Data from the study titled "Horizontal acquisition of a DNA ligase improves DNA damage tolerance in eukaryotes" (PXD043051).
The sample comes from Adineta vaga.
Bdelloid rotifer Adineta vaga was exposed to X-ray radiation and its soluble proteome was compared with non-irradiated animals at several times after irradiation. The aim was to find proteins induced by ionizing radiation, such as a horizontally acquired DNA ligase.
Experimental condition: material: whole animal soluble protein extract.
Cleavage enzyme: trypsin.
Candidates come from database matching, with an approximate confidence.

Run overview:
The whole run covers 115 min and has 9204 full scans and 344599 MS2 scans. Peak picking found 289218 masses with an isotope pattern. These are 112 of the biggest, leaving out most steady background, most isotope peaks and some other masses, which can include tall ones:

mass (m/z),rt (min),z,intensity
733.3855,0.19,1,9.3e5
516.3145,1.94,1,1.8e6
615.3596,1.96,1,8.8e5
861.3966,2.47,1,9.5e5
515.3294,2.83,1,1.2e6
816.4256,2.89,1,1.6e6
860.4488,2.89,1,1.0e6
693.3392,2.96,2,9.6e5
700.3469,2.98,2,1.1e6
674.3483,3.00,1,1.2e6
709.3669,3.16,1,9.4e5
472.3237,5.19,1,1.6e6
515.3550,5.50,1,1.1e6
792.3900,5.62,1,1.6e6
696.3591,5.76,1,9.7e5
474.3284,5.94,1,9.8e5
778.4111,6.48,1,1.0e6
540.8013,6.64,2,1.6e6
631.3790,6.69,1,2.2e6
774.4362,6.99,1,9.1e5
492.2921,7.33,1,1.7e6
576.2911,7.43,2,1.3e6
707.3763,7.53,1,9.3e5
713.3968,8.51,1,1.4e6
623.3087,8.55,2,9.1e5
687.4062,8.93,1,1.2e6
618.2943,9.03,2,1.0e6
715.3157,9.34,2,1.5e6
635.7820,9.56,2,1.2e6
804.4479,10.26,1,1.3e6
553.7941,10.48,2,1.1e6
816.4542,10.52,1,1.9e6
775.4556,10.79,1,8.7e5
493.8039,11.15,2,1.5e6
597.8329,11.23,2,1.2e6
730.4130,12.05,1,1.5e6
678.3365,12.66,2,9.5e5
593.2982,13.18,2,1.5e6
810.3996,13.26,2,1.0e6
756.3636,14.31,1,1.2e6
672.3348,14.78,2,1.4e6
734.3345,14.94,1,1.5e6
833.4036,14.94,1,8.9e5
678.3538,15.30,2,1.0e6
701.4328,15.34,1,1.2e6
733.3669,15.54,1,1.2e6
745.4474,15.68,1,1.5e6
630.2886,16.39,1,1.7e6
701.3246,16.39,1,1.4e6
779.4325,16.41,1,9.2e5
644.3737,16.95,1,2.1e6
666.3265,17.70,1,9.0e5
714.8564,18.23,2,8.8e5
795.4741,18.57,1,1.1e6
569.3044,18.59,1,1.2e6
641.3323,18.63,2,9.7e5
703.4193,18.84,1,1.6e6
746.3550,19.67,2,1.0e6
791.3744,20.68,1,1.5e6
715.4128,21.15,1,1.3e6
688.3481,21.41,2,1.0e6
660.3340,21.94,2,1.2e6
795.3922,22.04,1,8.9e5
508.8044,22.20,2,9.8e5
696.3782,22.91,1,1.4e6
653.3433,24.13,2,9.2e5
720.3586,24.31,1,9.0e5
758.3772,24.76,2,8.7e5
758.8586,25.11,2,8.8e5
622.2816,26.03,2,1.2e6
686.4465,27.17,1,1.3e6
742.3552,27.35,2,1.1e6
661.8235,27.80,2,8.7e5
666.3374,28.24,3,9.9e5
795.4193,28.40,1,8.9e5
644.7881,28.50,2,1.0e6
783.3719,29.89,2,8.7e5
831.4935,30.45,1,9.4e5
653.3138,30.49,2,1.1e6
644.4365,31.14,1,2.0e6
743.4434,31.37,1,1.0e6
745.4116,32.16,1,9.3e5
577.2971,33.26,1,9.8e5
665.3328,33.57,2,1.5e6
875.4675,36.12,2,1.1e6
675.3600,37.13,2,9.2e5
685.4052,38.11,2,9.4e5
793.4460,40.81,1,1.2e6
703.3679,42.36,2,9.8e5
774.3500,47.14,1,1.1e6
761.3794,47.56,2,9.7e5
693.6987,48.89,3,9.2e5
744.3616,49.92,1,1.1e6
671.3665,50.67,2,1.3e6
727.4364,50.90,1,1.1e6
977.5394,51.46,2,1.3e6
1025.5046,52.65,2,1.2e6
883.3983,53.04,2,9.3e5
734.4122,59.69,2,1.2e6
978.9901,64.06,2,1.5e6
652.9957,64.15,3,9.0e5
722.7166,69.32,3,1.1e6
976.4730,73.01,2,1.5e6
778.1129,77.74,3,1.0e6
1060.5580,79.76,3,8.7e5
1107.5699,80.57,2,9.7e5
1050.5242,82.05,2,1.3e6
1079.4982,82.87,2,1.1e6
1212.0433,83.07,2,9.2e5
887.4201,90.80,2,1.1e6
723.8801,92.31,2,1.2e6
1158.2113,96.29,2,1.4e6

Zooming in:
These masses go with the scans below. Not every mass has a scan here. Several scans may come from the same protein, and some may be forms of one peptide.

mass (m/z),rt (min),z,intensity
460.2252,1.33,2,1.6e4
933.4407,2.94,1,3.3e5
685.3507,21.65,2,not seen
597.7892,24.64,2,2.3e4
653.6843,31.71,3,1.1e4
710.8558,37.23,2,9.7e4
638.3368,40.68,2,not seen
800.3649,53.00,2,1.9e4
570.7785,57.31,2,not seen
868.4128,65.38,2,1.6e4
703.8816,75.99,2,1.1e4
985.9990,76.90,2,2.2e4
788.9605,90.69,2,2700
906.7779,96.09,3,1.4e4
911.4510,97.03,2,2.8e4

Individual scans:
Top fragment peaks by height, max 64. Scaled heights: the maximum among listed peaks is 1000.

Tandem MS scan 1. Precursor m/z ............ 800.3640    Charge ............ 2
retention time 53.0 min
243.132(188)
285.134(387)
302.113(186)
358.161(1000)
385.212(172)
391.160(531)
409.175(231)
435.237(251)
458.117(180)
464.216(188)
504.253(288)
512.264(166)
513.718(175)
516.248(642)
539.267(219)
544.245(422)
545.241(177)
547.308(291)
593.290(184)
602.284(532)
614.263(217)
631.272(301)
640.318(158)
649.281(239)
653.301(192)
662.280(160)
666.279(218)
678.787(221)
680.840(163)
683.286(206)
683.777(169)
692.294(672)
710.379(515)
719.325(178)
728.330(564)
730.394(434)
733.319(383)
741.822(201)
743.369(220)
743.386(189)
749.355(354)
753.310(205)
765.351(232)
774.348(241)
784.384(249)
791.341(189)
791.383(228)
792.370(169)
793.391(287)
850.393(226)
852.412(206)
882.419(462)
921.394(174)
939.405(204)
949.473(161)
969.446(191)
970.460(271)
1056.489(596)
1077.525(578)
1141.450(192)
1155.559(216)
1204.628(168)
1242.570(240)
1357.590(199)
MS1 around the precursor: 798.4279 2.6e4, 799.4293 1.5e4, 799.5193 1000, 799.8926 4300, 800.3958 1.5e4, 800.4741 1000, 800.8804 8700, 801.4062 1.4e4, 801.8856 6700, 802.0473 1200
Suggested sequence: unassigned

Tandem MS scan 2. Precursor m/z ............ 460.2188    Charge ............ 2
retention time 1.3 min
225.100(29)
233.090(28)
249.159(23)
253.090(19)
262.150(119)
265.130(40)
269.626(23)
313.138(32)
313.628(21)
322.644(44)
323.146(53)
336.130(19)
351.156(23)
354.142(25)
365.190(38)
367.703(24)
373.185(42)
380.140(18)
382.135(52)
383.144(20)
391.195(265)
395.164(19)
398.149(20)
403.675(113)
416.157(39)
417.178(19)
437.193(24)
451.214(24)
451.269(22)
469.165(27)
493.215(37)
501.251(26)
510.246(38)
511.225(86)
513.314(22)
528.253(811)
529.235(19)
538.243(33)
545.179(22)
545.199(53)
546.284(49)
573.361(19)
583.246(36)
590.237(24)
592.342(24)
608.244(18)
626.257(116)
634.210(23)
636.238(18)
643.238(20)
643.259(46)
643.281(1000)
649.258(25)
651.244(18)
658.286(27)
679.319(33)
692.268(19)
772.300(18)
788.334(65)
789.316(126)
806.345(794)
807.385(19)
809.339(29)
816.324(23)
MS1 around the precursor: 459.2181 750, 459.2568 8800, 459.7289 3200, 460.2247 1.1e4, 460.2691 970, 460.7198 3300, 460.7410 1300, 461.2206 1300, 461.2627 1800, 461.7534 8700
Suggested sequence: IYDHESR
Confidence: 0.99
Other contenders: none
Peak identities:
225.100(29) = unknown
233.090(28) = unknown
249.159(23) = a(2)
253.090(19) = unknown
262.150(119) = y(2)
265.130(40) = unknown
269.626(23) = unknown
313.138(32) = y(5)-18(2+)
313.628(21) = y(5)-17(2+)
322.644(44) = unknown
323.146(53) = unknown
336.130(19) = HES-18 internal
351.156(23) = unknown
354.142(25) = HES internal
365.190(38) = unknown
367.703(24) = unknown
373.185(42) = y(3)-18
380.140(18) = unknown
382.135(52) = DHE internal
383.144(20) = unknown
391.195(265) = y(3)
395.164(19) = y(6)-17(2+)
398.149(20) = unknown
403.675(113) = y(6)(2+)
416.157(39) = YDH internal
417.178(19) = unknown
437.193(24) = unknown
451.214(24) = prec-18(2+)
451.269(22) = unknown
469.165(27) = DHES internal
493.215(37) = unknown
501.251(26) = unknown
510.246(38) = y(4)-18
511.225(86) = b(4)-18
513.314(22) = unknown
528.253(811) = y(4)
529.235(19) = b(4)
538.243(33) = unknown
545.179(22) = unknown
545.199(53) = YDHE internal
546.284(49) = unknown
573.361(19) = unknown
583.246(36) = unknown
590.237(24) = unknown
592.342(24) = unknown
608.244(18) = unknown
626.257(116) = y(5)-17
634.210(23) = unknown
636.238(18) = unknown
643.238(20) = unknown
643.259(46) = unknown
643.281(1000) = y(5)
649.258(25) = unknown
651.244(18) = unknown
658.286(27) = b(5)
679.319(33) = unknown
692.268(19) = unknown
772.300(18) = unknown
788.334(65) = y(6)-18
789.316(126) = y(6)-17
806.345(794) = y(6)
807.385(19) = unknown
809.339(29) = unknown
816.324(23) = unknown

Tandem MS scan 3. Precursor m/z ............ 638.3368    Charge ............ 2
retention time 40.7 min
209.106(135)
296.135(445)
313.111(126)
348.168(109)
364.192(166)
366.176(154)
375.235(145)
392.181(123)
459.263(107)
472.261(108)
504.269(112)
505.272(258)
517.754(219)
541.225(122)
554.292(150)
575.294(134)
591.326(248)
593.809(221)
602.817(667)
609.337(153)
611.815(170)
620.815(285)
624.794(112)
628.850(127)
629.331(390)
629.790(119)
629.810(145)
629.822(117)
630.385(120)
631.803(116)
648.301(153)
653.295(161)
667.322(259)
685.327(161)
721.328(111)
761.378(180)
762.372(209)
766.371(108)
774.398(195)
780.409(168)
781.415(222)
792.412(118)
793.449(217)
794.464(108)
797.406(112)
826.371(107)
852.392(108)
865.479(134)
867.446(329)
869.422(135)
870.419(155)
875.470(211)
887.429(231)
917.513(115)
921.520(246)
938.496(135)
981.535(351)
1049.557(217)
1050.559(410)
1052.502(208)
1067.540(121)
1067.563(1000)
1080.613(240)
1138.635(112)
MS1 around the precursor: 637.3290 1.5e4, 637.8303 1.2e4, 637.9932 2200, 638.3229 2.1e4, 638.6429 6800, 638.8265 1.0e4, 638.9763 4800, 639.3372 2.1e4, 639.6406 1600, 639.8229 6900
Suggested sequence: AHSISLYDLEK
Confidence: 0.90
Other contenders: AHSLSLYDLEK (0.10)
The sequence fits with Ile and with Leu.
Peak identities, assuming the first:
209.106(135) = b(2)
296.135(445) = b(3)
313.111(126) = unknown
348.168(109) = unknown
364.192(166) = unknown
366.176(154) = unknown
375.235(145) = unknown
392.181(123) = LYD internal
459.263(107) = unknown
472.261(108) = unknown
504.269(112) = y(4)
505.272(258) = unknown
517.754(219) = unknown
541.225(122) = unknown
554.292(150) = unknown
575.294(134) = unknown
591.326(248) = b(6)-18
593.809(221) = y(10)-18(2+)
602.817(667) = y(10)(2+)
609.337(153) = b(6)
611.815(170) = unknown
620.815(285) = unknown
624.794(112) = unknown
628.850(127) = unknown
629.331(390) = prec-18(2+)
629.790(119) = unknown
629.810(145) = unknown
629.822(117) = prec-17(2+)
630.385(120) = unknown
631.803(116) = unknown
648.301(153) = unknown
653.295(161) = unknown
667.322(259) = y(5)
685.327(161) = unknown
721.328(111) = unknown
761.378(180) = unknown
762.372(209) = unknown
766.371(108) = unknown
774.398(195) = unknown
780.409(168) = y(6)
781.415(222) = unknown
792.412(118) = unknown
793.449(217) = unknown
794.464(108) = unknown
797.406(112) = unknown
826.371(107) = unknown
852.392(108) = unknown
865.479(134) = unknown
867.446(329) = y(7)
869.422(135) = b(8)-18
870.419(155) = unknown
875.470(211) = unknown
887.429(231) = b(8)
917.513(115) = unknown
921.520(246) = unknown
938.496(135) = unknown
981.535(351) = unknown
1049.557(217) = y(9)-18
1050.559(410) = unknown
1052.502(208) = unknown
1067.540(121) = unknown
1067.563(1000) = y(9)
1080.613(240) = unknown
1138.635(112) = unknown

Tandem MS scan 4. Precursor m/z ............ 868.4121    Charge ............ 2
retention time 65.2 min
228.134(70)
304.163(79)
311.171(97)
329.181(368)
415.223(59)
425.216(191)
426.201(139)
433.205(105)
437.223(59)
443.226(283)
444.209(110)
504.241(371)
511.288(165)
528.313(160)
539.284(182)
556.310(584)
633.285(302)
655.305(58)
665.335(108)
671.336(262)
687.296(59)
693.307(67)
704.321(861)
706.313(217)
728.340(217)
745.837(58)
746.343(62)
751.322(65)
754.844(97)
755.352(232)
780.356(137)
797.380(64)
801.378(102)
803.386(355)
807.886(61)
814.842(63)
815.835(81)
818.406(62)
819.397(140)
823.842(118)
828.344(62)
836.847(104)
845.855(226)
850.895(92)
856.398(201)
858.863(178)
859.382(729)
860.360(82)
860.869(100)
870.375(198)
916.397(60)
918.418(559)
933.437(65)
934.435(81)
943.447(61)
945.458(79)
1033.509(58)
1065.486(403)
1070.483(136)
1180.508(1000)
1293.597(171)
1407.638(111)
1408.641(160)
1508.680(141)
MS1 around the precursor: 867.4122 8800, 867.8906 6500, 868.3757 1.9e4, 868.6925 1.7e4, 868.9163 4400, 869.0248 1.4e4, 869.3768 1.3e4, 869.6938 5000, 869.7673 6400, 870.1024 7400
Suggested sequence: NLTNIDFDVAEAEER
Confidence: 0.75
Other contenders: none
Peak identities:
228.134(70) = b(2)
304.163(79) = y(2)
311.171(97) = b(3)-18
329.181(368) = b(3)
415.223(59) = unknown
425.216(191) = b(4)-18
426.201(139) = b(4)-17
433.205(105) = y(3)
437.223(59) = unknown
443.226(283) = b(4)
444.209(110) = TNID internal
504.241(371) = y(4)
511.288(165) = unknown
528.313(160) = a(5)
539.284(182) = b(5)-17
556.310(584) = b(5)
633.285(302) = y(5)
655.305(58) = unknown
665.335(108) = unknown
671.336(262) = b(6)
687.296(59) = y(6)-17
693.307(67) = unknown
704.321(861) = y(6)
706.313(217) = unknown
728.340(217) = unknown
745.837(58) = y(13)-18(2+)
746.343(62) = y(13)-18(2+)+i
751.322(65) = unknown
754.844(97) = y(13)(2+)
755.352(232) = unknown
780.356(137) = unknown
797.380(64) = unknown
801.378(102) = b(7)-17
803.386(355) = y(7)
807.886(61) = unknown
814.842(63) = unknown
815.835(81) = unknown
818.406(62) = b(7)
819.397(140) = unknown
823.842(118) = unknown
828.344(62) = unknown
836.847(104) = unknown
845.855(226) = unknown
850.895(92) = unknown
856.398(201) = unknown
858.863(178) = unknown
859.382(729) = unknown
860.360(82) = unknown
860.869(100) = unknown
870.375(198) = unknown
916.397(60) = b(8)-17
918.418(559) = y(8)
933.437(65) = b(8)
934.435(81) = unknown
943.447(61) = unknown
945.458(79) = unknown
1033.509(58) = unknown
1065.486(403) = y(9)
1070.483(136) = unknown
1180.508(1000) = y(10)
1293.597(171) = y(11)
1407.638(111) = y(12)
1408.641(160) = y(12)+i
1508.680(141) = y(13)

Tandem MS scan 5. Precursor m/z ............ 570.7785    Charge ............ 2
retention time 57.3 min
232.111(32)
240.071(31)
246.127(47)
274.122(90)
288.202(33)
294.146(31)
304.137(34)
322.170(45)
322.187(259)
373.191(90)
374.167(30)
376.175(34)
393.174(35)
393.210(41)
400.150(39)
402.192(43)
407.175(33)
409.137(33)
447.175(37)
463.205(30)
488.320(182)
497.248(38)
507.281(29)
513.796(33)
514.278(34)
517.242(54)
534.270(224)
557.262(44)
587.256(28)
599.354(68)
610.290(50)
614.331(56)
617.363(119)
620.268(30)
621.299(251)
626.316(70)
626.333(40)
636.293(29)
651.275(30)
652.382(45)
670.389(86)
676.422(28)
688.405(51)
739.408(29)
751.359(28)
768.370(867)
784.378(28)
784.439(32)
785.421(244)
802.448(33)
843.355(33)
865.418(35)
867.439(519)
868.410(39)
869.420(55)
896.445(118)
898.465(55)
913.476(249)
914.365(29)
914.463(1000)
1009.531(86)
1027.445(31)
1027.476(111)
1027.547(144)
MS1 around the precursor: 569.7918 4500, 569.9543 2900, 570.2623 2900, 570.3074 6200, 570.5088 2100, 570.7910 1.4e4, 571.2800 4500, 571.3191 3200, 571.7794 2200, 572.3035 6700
Suggested sequence: IC[+57.0215]VFSPDFR
Confidence: 0.95
Other contenders: none
Peak identities:
232.111(32) = unknown
240.071(31) = unknown
246.127(47) = a(2)
274.122(90) = b(2)
288.202(33) = unknown
294.146(31) = unknown
304.137(34) = unknown
322.170(45) = unknown
322.187(259) = y(2)
373.191(90) = b(3)
374.167(30) = unknown
376.175(34) = y(6)-17(2+)
393.174(35) = unknown
393.210(41) = unknown
400.150(39) = unknown
402.192(43) = unknown
407.175(33) = C[+57.0215]VF internal
409.137(33) = unknown
447.175(37) = unknown
463.205(30) = unknown
488.320(182) = unknown
497.248(38) = unknown
507.281(29) = unknown
513.796(33) = unknown
514.278(34) = unknown
517.242(54) = y(4)-17
534.270(224) = y(4)
557.262(44) = unknown
587.256(28) = unknown
599.354(68) = unknown
610.290(50) = unknown
614.331(56) = unknown
617.363(119) = unknown
620.268(30) = unknown
621.299(251) = y(5)
626.316(70) = unknown
626.333(40) = unknown
636.293(29) = unknown
651.275(30) = unknown
652.382(45) = unknown
670.389(86) = unknown
676.422(28) = unknown
688.405(51) = unknown
739.408(29) = unknown
751.359(28) = unknown
768.370(867) = y(6)
784.378(28) = unknown
784.439(32) = unknown
785.421(244) = unknown
802.448(33) = unknown
843.355(33) = unknown
865.418(35) = unknown
867.439(519) = y(7)
868.410(39) = unknown
869.420(55) = unknown
896.445(118) = unknown
898.465(55) = unknown
913.476(249) = unknown
914.365(29) = unknown
914.463(1000) = unknown
1009.531(86) = unknown
1027.445(31) = unknown
1027.476(111) = y(8)
1027.547(144) = unknown

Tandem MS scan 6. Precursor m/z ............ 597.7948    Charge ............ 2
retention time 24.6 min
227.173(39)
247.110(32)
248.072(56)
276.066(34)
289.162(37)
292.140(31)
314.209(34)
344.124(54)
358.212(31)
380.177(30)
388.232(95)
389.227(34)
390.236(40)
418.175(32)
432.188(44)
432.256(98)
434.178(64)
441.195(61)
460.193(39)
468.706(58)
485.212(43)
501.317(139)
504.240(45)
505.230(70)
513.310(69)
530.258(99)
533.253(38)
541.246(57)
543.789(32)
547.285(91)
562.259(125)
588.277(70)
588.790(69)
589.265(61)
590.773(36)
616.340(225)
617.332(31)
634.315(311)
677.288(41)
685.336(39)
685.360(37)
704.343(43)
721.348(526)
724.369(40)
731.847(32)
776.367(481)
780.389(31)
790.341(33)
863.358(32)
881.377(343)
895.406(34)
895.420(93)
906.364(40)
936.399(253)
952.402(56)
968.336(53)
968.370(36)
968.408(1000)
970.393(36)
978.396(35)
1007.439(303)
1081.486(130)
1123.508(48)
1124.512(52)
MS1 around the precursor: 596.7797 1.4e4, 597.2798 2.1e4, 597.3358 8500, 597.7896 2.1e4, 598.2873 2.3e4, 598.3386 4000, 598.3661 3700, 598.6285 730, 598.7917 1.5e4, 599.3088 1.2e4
Suggested sequence: LLSC[+57.0215]SSDGSIR
Confidence: 0.99
Other contenders: none
Peak identities:
227.173(39) = b(2)
247.110(32) = unknown
248.072(56) = unknown
276.066(34) = unknown
289.162(37) = unknown
292.140(31) = unknown
314.209(34) = b(3)
344.124(54) = unknown
358.212(31) = y(3)-17
380.177(30) = unknown
388.232(95) = unknown
389.227(34) = unknown
390.236(40) = unknown
418.175(32) = unknown
432.188(44) = y(8)-18(2+)
432.256(98) = y(4)
434.178(64) = unknown
441.195(61) = y(8)(2+)
460.193(39) = unknown
468.706(58) = unknown
485.212(43) = unknown
501.317(139) = unknown
504.240(45) = unknown
505.230(70) = unknown
513.310(69) = unknown
530.258(99) = y(5)-17
533.253(38) = unknown
541.246(57) = y(10)(2+)
543.789(32) = unknown
547.285(91) = y(5)
562.259(125) = unknown
588.277(70) = unknown
588.790(69) = prec-18(2+)
589.265(61) = unknown
590.773(36) = unknown
616.340(225) = unknown
617.332(31) = unknown
634.315(311) = y(6)
677.288(41) = unknown
685.336(39) = unknown
685.360(37) = unknown
704.343(43) = unknown
721.348(526) = y(7)
724.369(40) = unknown
731.847(32) = unknown
776.367(481) = unknown
780.389(31) = unknown
790.341(33) = unknown
863.358(32) = y(8)-18
881.377(343) = y(8)
895.406(34) = unknown
895.420(93) = unknown
906.364(40) = unknown
936.399(253) = unknown
952.402(56) = unknown
968.336(53) = unknown
968.370(36) = unknown
968.408(1000) = y(9)
970.393(36) = unknown
978.396(35) = unknown
1007.439(303) = unknown
1081.486(130) = y(10)
1123.508(48) = unknown
1124.512(52) = unknown

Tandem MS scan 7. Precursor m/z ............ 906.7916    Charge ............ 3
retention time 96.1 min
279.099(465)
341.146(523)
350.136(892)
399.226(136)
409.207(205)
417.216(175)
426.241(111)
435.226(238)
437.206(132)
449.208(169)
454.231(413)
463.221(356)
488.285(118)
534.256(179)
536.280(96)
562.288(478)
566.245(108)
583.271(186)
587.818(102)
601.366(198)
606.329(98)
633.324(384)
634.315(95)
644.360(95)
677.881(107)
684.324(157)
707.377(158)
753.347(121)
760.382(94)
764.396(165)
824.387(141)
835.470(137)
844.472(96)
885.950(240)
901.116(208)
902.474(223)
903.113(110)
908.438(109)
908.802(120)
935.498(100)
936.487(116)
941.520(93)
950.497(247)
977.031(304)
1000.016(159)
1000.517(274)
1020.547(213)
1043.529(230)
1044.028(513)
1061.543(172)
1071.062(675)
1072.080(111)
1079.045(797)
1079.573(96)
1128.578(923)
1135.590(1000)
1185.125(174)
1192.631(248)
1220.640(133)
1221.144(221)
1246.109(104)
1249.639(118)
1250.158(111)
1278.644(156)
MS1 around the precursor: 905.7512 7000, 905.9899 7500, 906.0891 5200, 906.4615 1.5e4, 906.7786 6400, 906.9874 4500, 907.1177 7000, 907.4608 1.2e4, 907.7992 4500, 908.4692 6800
Suggested sequence: YDAIIASEVVEHINDVDSFIGNIGK
Confidence: 0.90
Other contenders: none
Peak identities:
279.099(465) = b(2)
341.146(523) = unknown
350.136(892) = b(3)
399.226(136) = unknown
409.207(205) = unknown
417.216(175) = unknown
426.241(111) = unknown
435.226(238) = a(4)
437.206(132) = unknown
449.208(169) = VDSF internal
454.231(413) = unknown
463.221(356) = b(4)
488.285(118) = y(5)
534.256(179) = unknown
536.280(96) = unknown
562.288(478) = unknown
566.245(108) = unknown
583.271(186) = unknown
587.818(102) = unknown
601.366(198) = y(6)
606.329(98) = unknown
633.324(384) = unknown
634.315(95) = unknown
644.360(95) = unknown
677.881(107) = unknown
684.324(157) = unknown
707.377(158) = unknown
753.347(121) = unknown
760.382(94) = unknown
764.396(165) = unknown
824.387(141) = unknown
835.470(137) = y(8)
844.472(96) = unknown
885.950(240) = unknown
901.116(208) = prec-17(3+)
902.474(223) = unknown
903.113(110) = unknown
908.438(109) = unknown
908.802(120) = unknown
935.498(100) = unknown
936.487(116) = unknown
941.520(93) = unknown
950.497(247) = y(9)
977.031(304) = unknown
1000.016(159) = unknown
1000.517(274) = unknown
1020.547(213) = unknown
1043.529(230) = unknown
1044.028(513) = unknown
1061.543(172) = b(10)
1071.062(675) = unknown
1072.080(111) = unknown
1079.045(797) = unknown
1079.573(96) = unknown
1128.578(923) = y(21)(2+)
1135.590(1000) = unknown
1185.125(174) = y(22)(2+)
1192.631(248) = unknown
1220.640(133) = y(23)(2+)
1221.144(221) = y(23)(2+)+i
1246.109(104) = unknown
1249.639(118) = unknown
1250.158(111) = unknown
1278.644(156) = y(12)

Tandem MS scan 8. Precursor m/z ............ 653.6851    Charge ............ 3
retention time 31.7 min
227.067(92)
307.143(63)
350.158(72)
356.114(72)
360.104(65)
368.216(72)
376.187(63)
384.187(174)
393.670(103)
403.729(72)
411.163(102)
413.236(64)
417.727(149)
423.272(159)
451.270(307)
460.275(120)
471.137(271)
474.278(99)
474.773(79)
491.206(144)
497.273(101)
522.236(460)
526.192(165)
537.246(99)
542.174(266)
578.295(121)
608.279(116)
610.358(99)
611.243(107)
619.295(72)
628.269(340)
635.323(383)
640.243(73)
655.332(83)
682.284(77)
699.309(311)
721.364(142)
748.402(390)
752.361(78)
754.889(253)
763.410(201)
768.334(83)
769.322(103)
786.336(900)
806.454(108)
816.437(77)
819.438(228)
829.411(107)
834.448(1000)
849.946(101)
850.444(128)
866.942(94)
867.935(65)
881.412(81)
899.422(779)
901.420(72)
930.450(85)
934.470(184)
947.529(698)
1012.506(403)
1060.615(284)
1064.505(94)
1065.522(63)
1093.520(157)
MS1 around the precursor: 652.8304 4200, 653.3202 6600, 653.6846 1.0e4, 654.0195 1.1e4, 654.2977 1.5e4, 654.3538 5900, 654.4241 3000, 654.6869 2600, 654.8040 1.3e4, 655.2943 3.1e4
Suggested sequence: IISHPSQAIIISAHDDGK[+57.0215]
Confidence: 0.60
Other contenders: IISHPSQAIIISAHDD[+57.0215]GK (0.10)
The doubt is over which residue is modified.
Peak identities, assuming the first:
227.067(92) = unknown
307.143(63) = unknown
350.158(72) = y(6)(2+)
356.114(72) = unknown
360.104(65) = unknown
368.216(72) = unknown
376.187(63) = y(3)
384.187(174) = PSQA internal
393.670(103) = y(7)(2+)
403.729(72) = unknown
411.163(102) = SAHD internal
413.236(64) = unknown
417.727(149) = b(8)(2+)
423.272(159) = a(4)
451.270(307) = b(4)
460.275(120) = unknown
471.137(271) = unknown
474.278(99) = unknown
474.773(79) = unknown
491.206(144) = y(4)
497.273(101) = PSQAI internal
522.236(460) = unknown
526.192(165) = unknown
537.246(99) = unknown
542.174(266) = unknown
578.295(121) = y(16)(3+)
608.279(116) = unknown
610.358(99) = PSQAII internal
611.243(107) = y(5)-17
619.295(72) = unknown
628.269(340) = y(5)
635.323(383) = unknown
640.243(73) = unknown
655.332(83) = unknown
682.284(77) = y(6)-17
699.309(311) = y(6)
721.364(142) = unknown
748.402(390) = unknown
752.361(78) = unknown
754.889(253) = y(14)(2+)
763.410(201) = b(7)
768.334(83) = y(7)-18
769.322(103) = y(7)-17
786.336(900) = y(7)
806.454(108) = a(8)
816.437(77) = b(8)-18
819.438(228) = unknown
829.411(107) = unknown
834.448(1000) = b(8)
849.946(101) = b(16)(2+)
850.444(128) = b(16)(2+)+i
866.942(94) = y(16)(2+)
867.935(65) = unknown
881.412(81) = y(8)-18
899.422(779) = y(8)
901.420(72) = unknown
930.450(85) = unknown
934.470(184) = unknown
947.529(698) = b(9)
1012.506(403) = y(9)
1060.615(284) = b(10)
1064.505(94) = unknown
1065.522(63) = unknown
1093.520(157) = unknown

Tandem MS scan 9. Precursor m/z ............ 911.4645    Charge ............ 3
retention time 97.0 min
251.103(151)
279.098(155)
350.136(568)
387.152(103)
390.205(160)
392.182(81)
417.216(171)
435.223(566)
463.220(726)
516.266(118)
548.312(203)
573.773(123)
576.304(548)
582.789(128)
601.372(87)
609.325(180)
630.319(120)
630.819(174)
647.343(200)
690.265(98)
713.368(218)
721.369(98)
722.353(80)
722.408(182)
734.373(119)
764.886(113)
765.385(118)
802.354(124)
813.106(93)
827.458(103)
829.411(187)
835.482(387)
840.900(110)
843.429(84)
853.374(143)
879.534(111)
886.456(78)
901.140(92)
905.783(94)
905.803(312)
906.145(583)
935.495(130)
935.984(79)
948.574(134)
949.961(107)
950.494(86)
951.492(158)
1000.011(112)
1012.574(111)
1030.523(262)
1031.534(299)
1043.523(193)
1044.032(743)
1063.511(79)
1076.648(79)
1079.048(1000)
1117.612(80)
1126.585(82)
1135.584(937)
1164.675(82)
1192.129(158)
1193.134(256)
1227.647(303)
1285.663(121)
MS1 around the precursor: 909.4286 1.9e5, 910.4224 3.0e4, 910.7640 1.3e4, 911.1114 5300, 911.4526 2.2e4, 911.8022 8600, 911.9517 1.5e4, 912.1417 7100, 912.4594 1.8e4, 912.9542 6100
Suggested sequence: YDAIIASEVVE[+14.0157]HINDVDSFIGNIGK
Confidence: 0.35
Other contenders: YDAIIASE[+14.0157]VVEHINDVDSFIGNIGK (0.30); YDAIIASEVVEHIND[+14.0157]VDSFIGNIGK (0.15)
The doubt is over which residue is modified.
Peak identities, assuming the first:
251.103(151) = a(2)
279.098(155) = b(2)
350.136(568) = b(3)
387.152(103) = unknown
390.205(160) = unknown
392.182(81) = unknown
417.216(171) = unknown
435.223(566) = a(4)
463.220(726) = b(4)
516.266(118) = unknown
548.312(203) = a(5)
573.773(123) = unknown
576.304(548) = b(5)
582.789(128) = unknown
601.372(87) = y(6)
609.325(180) = unknown
630.319(120) = unknown
630.819(174) = y(12)-18(2+)
647.343(200) = b(6)
690.265(98) = unknown
713.368(218) = unknown
721.369(98) = unknown
722.353(80) = unknown
722.408(182) = unknown
734.373(119) = b(7)
764.886(113) = y(14)(2+)
765.385(118) = y(14)(2+)+i
802.354(124) = unknown
813.106(93) = unknown
827.458(103) = unknown
829.411(187) = unknown
835.482(387) = unknown
840.900(110) = unknown
843.429(84) = unknown
853.374(143) = unknown
879.534(111) = unknown
886.456(78) = unknown
901.140(92) = unknown
905.783(94) = prec-17(3+)
905.803(312) = unknown
906.145(583) = unknown
935.495(130) = y(17)(2+)
935.984(79) = unknown
948.574(134) = unknown
949.961(107) = unknown
950.494(86) = y(9)
951.492(158) = unknown
1000.011(112) = y(18)(2+)
1012.574(111) = unknown
1030.523(262) = unknown
1031.534(299) = unknown
1043.523(193) = y(19)(2+)
1044.032(743) = unknown
1063.511(79) = unknown
1076.648(79) = unknown
1079.048(1000) = y(20)(2+)
1117.612(80) = unknown
1126.585(82) = y(21)-18(2+)
1135.584(937) = y(21)(2+)
1164.675(82) = unknown
1192.129(158) = y(22)(2+)
1193.134(256) = unknown
1227.647(303) = y(23)(2+)
1285.663(121) = unknown

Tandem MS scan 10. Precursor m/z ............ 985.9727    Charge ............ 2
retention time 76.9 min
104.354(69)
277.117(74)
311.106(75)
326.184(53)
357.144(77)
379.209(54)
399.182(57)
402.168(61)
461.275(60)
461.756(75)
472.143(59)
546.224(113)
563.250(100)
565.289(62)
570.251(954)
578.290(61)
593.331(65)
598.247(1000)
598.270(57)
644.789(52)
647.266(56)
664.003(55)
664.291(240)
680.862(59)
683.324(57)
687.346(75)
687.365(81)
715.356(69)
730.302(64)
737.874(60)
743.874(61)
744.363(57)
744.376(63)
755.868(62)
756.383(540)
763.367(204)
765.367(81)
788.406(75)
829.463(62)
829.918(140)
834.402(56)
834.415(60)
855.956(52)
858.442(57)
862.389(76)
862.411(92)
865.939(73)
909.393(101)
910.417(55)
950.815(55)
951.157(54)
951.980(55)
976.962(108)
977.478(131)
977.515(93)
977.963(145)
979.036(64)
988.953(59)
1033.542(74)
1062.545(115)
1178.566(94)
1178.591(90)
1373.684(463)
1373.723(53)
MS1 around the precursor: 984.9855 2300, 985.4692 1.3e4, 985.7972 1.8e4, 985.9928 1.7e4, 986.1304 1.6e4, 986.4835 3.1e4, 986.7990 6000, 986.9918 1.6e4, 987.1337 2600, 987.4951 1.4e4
Suggested sequence: C[+39.9949]VAFHPVESVVVTGSEDR
Confidence: 0.35
Other contenders: none
Peak identities:
104.354(69) = unknown
277.117(74) = unknown
311.106(75) = unknown
326.184(53) = unknown
357.144(77) = unknown
379.209(54) = unknown
399.182(57) = unknown
402.168(61) = y(3)-17
461.275(60) = unknown
461.756(75) = unknown
472.143(59) = unknown
546.224(113) = y(5)-17
563.250(100) = y(5)
565.289(62) = unknown
570.251(954) = a(5)
578.290(61) = unknown
593.331(65) = unknown
598.247(1000) = b(5)
598.270(57) = unknown
644.789(52) = unknown
647.266(56) = y(6)-17
664.003(55) = unknown
664.291(240) = y(6)
680.862(59) = unknown
683.324(57) = unknown
687.346(75) = y(13)(2+)
687.365(81) = unknown
715.356(69) = unknown
730.302(64) = unknown
737.874(60) = unknown
743.874(61) = unknown
744.363(57) = unknown
744.376(63) = unknown
755.868(62) = y(14)(2+)
756.383(540) = unknown
763.367(204) = y(7)
765.367(81) = unknown
788.406(75) = unknown
829.463(62) = unknown
829.918(140) = unknown
834.402(56) = unknown
834.415(60) = unknown
855.956(52) = unknown
858.442(57) = unknown
862.389(76) = unknown
862.411(92) = y(8)
865.939(73) = unknown
909.393(101) = unknown
910.417(55) = unknown
950.815(55) = unknown
951.157(54) = unknown
951.980(55) = unknown
976.962(108) = prec-18(2+)
977.478(131) = unknown
977.515(93) = unknown
977.963(145) = unknown
979.036(64) = unknown
988.953(59) = unknown
1033.542(74) = unknown
1062.545(115) = unknown
1178.566(94) = unknown
1178.591(90) = unknown
1373.684(463) = y(13)
1373.723(53) = unknown

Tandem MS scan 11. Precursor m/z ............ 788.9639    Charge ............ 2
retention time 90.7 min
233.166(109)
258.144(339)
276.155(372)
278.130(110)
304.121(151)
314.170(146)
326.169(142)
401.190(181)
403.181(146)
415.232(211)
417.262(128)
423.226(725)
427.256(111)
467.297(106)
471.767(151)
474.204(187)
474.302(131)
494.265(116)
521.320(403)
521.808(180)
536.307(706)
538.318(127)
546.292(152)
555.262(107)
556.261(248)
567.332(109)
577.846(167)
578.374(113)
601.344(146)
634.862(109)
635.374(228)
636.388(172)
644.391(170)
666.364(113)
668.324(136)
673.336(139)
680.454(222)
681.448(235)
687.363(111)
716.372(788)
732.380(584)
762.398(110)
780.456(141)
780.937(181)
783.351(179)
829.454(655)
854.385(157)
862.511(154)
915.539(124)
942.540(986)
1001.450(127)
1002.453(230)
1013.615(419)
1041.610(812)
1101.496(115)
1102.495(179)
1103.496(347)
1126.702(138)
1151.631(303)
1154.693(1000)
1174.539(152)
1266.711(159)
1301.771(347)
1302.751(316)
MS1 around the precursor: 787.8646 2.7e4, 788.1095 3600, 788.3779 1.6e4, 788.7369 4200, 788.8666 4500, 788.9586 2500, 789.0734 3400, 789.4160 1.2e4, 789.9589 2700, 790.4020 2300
Suggested sequence: FIRPSDLIVLFEK
Confidence: 0.45
Other contenders: FIRPSDLVILFEK (0.30)
These differ by one swap of neighbours.
Peak identities, assuming the first:
233.166(109) = a(2)
258.144(339) = y(2)-18
276.155(372) = y(2)
278.130(110) = unknown
304.121(151) = unknown
314.170(146) = unknown
326.169(142) = unknown
401.190(181) = unknown
403.181(146) = unknown
415.232(211) = b(7)(2+)
417.262(128) = b(3)
423.226(725) = y(3)
427.256(111) = unknown
467.297(106) = unknown
471.767(151) = b(8)(2+)
474.204(187) = unknown
474.302(131) = unknown
494.265(116) = unknown
521.320(403) = unknown
521.808(180) = unknown
536.307(706) = y(4)
538.318(127) = unknown
546.292(152) = unknown
555.262(107) = unknown
556.261(248) = unknown
567.332(109) = unknown
577.846(167) = b(10)(2+)
578.374(113) = unknown
601.344(146) = b(5)
634.862(109) = unknown
635.374(228) = y(5)
636.388(172) = unknown
644.391(170) = unknown
666.364(113) = unknown
668.324(136) = unknown
673.336(139) = unknown
680.454(222) = unknown
681.448(235) = unknown
687.363(111) = unknown
716.372(788) = b(6)
732.380(584) = unknown
762.398(110) = unknown
780.456(141) = prec-17(2+)
780.937(181) = unknown
783.351(179) = unknown
829.454(655) = b(7)
854.385(157) = unknown
862.511(154) = unknown
915.539(124) = unknown
942.540(986) = b(8)
1001.450(127) = unknown
1002.453(230) = unknown
1013.615(419) = a(9)
1041.610(812) = b(9)
1101.496(115) = unknown
1102.495(179) = unknown
1103.496(347) = unknown
1126.702(138) = a(10)
1151.631(303) = unknown
1154.693(1000) = b(10)
1174.539(152) = unknown
1266.711(159) = unknown
1301.771(347) = b(11)
1302.751(316) = unknown

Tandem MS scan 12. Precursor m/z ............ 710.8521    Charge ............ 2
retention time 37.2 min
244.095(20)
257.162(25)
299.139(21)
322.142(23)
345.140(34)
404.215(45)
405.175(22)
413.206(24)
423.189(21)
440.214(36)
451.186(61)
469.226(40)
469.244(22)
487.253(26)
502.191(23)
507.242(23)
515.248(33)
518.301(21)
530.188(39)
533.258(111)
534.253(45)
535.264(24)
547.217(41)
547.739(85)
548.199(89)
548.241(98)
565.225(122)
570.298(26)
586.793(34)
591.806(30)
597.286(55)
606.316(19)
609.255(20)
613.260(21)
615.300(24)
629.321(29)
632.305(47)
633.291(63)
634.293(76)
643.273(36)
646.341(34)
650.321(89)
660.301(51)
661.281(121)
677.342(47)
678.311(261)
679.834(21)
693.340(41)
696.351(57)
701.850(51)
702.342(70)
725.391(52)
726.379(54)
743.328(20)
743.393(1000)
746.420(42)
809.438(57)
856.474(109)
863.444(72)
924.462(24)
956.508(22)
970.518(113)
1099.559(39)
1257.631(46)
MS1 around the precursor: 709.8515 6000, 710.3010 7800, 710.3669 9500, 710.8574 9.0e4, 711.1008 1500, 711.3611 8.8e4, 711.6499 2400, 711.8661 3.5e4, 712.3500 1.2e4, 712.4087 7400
Suggested sequence: none found

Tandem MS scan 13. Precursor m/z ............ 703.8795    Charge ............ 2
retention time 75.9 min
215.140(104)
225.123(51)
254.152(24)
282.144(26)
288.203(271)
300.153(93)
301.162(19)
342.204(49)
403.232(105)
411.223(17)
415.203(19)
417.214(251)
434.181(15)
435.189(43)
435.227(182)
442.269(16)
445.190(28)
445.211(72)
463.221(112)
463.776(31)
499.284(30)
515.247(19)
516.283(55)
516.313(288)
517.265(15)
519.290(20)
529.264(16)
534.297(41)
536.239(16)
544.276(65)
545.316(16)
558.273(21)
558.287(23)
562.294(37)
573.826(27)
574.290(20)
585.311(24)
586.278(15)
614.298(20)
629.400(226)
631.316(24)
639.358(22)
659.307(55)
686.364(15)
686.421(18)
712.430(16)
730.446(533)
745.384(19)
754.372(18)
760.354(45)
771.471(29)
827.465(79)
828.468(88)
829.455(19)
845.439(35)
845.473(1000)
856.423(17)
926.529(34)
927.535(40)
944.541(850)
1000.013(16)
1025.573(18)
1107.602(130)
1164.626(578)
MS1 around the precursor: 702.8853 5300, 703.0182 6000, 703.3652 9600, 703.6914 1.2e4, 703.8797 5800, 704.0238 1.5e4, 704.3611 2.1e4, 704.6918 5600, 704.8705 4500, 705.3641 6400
Suggested sequence: EIGYVDTIIDIR
Confidence: 0.99
Other contenders: none
Peak identities:
215.140(104) = a(2)
225.123(51) = b(2)-18
254.152(24) = unknown
282.144(26) = b(3)-18
288.203(271) = y(2)
300.153(93) = b(3)
301.162(19) = unknown
342.204(49) = IID internal
403.232(105) = y(3)
411.223(17) = unknown
415.203(19) = unknown
417.214(251) = unknown
434.181(15) = unknown
435.189(43) = GYVD internal
435.227(182) = a(4)
442.269(16) = unknown
445.190(28) = unknown
445.211(72) = b(4)-18
463.221(112) = b(4)
463.776(31) = unknown
499.284(30) = y(4)-17
515.247(19) = unknown
516.283(55) = unknown
516.313(288) = y(4)
517.265(15) = unknown
519.290(20) = unknown
529.264(16) = unknown
534.297(41) = unknown
536.239(16) = unknown
544.276(65) = b(5)-18
545.316(16) = unknown
558.273(21) = unknown
558.287(23) = unknown
562.294(37) = b(5)
573.826(27) = unknown
574.290(20) = unknown
585.311(24) = unknown
586.278(15) = unknown
614.298(20) = unknown
629.400(226) = y(5)
631.316(24) = unknown
639.358(22) = y(11)(2+)
659.307(55) = b(6)-18
686.364(15) = unknown
686.421(18) = unknown
712.430(16) = y(6)-18
730.446(533) = y(6)
745.384(19) = unknown
754.372(18) = unknown
760.354(45) = b(7)-18
771.471(29) = unknown
827.465(79) = y(7)-18
828.468(88) = unknown
829.455(19) = unknown
845.439(35) = unknown
845.473(1000) = y(7)
856.423(17) = unknown
926.529(34) = y(8)-18
927.535(40) = unknown
944.541(850) = y(8)
1000.013(16) = unknown
1025.573(18) = unknown
1107.602(130) = y(9)
1164.626(578) = y(10)

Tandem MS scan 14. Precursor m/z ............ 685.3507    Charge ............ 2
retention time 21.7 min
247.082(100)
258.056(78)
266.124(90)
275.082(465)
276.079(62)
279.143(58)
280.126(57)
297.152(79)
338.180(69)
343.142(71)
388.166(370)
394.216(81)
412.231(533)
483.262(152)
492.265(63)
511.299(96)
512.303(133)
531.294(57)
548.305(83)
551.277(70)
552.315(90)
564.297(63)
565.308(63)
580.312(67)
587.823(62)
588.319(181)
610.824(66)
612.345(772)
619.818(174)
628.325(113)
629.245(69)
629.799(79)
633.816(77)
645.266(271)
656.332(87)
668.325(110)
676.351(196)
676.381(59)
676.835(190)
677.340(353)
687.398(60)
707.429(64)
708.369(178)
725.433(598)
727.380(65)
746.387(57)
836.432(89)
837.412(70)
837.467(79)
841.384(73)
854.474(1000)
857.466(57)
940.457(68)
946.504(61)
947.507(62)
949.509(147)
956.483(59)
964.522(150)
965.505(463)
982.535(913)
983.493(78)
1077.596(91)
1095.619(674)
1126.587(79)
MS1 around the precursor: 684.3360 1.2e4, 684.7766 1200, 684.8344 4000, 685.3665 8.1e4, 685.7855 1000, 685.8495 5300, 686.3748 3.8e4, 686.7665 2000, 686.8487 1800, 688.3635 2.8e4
Suggested sequence: NC[+57.0215]IQELTVHQK
Confidence: 0.99
Other contenders: none
Peak identities:
247.082(100) = unknown
258.056(78) = b(2)-17
266.124(90) = HQ internal
275.082(465) = b(2)
276.079(62) = unknown
279.143(58) = unknown
280.126(57) = unknown
297.152(79) = unknown
338.180(69) = TVH internal
343.142(71) = unknown
388.166(370) = b(3)
394.216(81) = unknown
412.231(533) = y(3)
483.262(152) = y(8)-17(2+)
492.265(63) = unknown
511.299(96) = y(4)
512.303(133) = unknown
531.294(57) = unknown
548.305(83) = unknown
551.277(70) = unknown
552.315(90) = unknown
564.297(63) = unknown
565.308(63) = unknown
580.312(67) = unknown
587.823(62) = unknown
588.319(181) = unknown
610.824(66) = unknown
612.345(772) = y(5)
619.818(174) = y(10)-17(2+)
628.325(113) = y(10)(2+)
629.245(69) = unknown
629.799(79) = unknown
633.816(77) = unknown
645.266(271) = b(5)
656.332(87) = unknown
668.325(110) = unknown
676.351(196) = prec-18(2+)
676.381(59) = unknown
676.835(190) = prec-17(2+)
677.340(353) = unknown
687.398(60) = unknown
707.429(64) = y(6)-18
708.369(178) = unknown
725.433(598) = y(6)
727.380(65) = unknown
746.387(57) = unknown
836.432(89) = unknown
837.412(70) = unknown
837.467(79) = unknown
841.384(73) = b(7)-18
854.474(1000) = y(7)
857.466(57) = unknown
940.457(68) = b(8)-18
946.504(61) = unknown
947.507(62) = unknown
949.509(147) = unknown
956.483(59) = unknown
964.522(150) = y(8)-18
965.505(463) = y(8)-17
982.535(913) = y(8)
983.493(78) = unknown
1077.596(91) = y(9)-18
1095.619(674) = y(9)
1126.587(79) = unknown

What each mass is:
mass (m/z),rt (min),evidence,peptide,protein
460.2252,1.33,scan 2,IYDHESR,Uncharacterized protein (A0A814B8A4)
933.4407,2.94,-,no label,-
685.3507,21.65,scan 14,NC[+57.0215]IQELTVHQK,Striatin N-terminal domain-containing protein (A0A815K2B7)
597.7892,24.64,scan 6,LLSC[+57.0215]SSDGSIR,Striatin N-terminal domain-containing protein (A0A815K2B7)
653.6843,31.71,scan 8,IISHPSQAIIISAHDDGK[+57.0215] (uncertain),"Striatin N-terminal domain-containing protein (A0A815K2B7), if the peptide is right"
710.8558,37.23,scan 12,no label,-
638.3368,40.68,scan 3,AHSISLYDLEK,Uncharacterized protein (A0A814B8A4)
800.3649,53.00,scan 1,no label,-
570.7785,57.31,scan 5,IC[+57.0215]VFSPDFR,Uncharacterized protein (A0A814B8A4)
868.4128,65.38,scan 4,NLTNIDFDVAEAEER (uncertain),-
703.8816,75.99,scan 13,EIGYVDTIIDIR,Striatin N-terminal domain-containing protein (A0A815K2B7)
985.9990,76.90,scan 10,C[+39.9949]VAFHPVESVVVTGSEDR (only a guess),"Striatin N-terminal domain-containing protein (A0A815K2B7), if the peptide is right"
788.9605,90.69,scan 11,FIRPSDLIVLFEK (only a guess),-
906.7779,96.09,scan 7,YDAIIASEVVEHINDVDSFIGNIGK,"Ubiquinone biosynthesis O-methyltransferase, mitochondrial (A0A815EE56)"
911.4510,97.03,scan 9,YDAIIASEVVE[+14.0157]HINDVDSFIGNIGK (only a guess),"Ubiquinone biosynthesis O-methyltransferase, mitochondrial (A0A815EE56), if the peptide is right"

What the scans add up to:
- Scans 2, 3 and 5: 3 peptides of Uncharacterized protein (EDS130_LOCUS10973, A0A814B8A4, Adineta ricciae). These scans cover residues 148-158, 202-210 and 267-273 of its 373 residues.
- Scans 6, 13 and 14: 3 peptides of Striatin N-terminal domain-containing protein (EDS130_LOCUS35263, A0A815K2B7, Adineta ricciae). These scans cover residues 158-169, 555-565 and 706-716 of its 747 residues. Scans 8 and 10 may belong here too.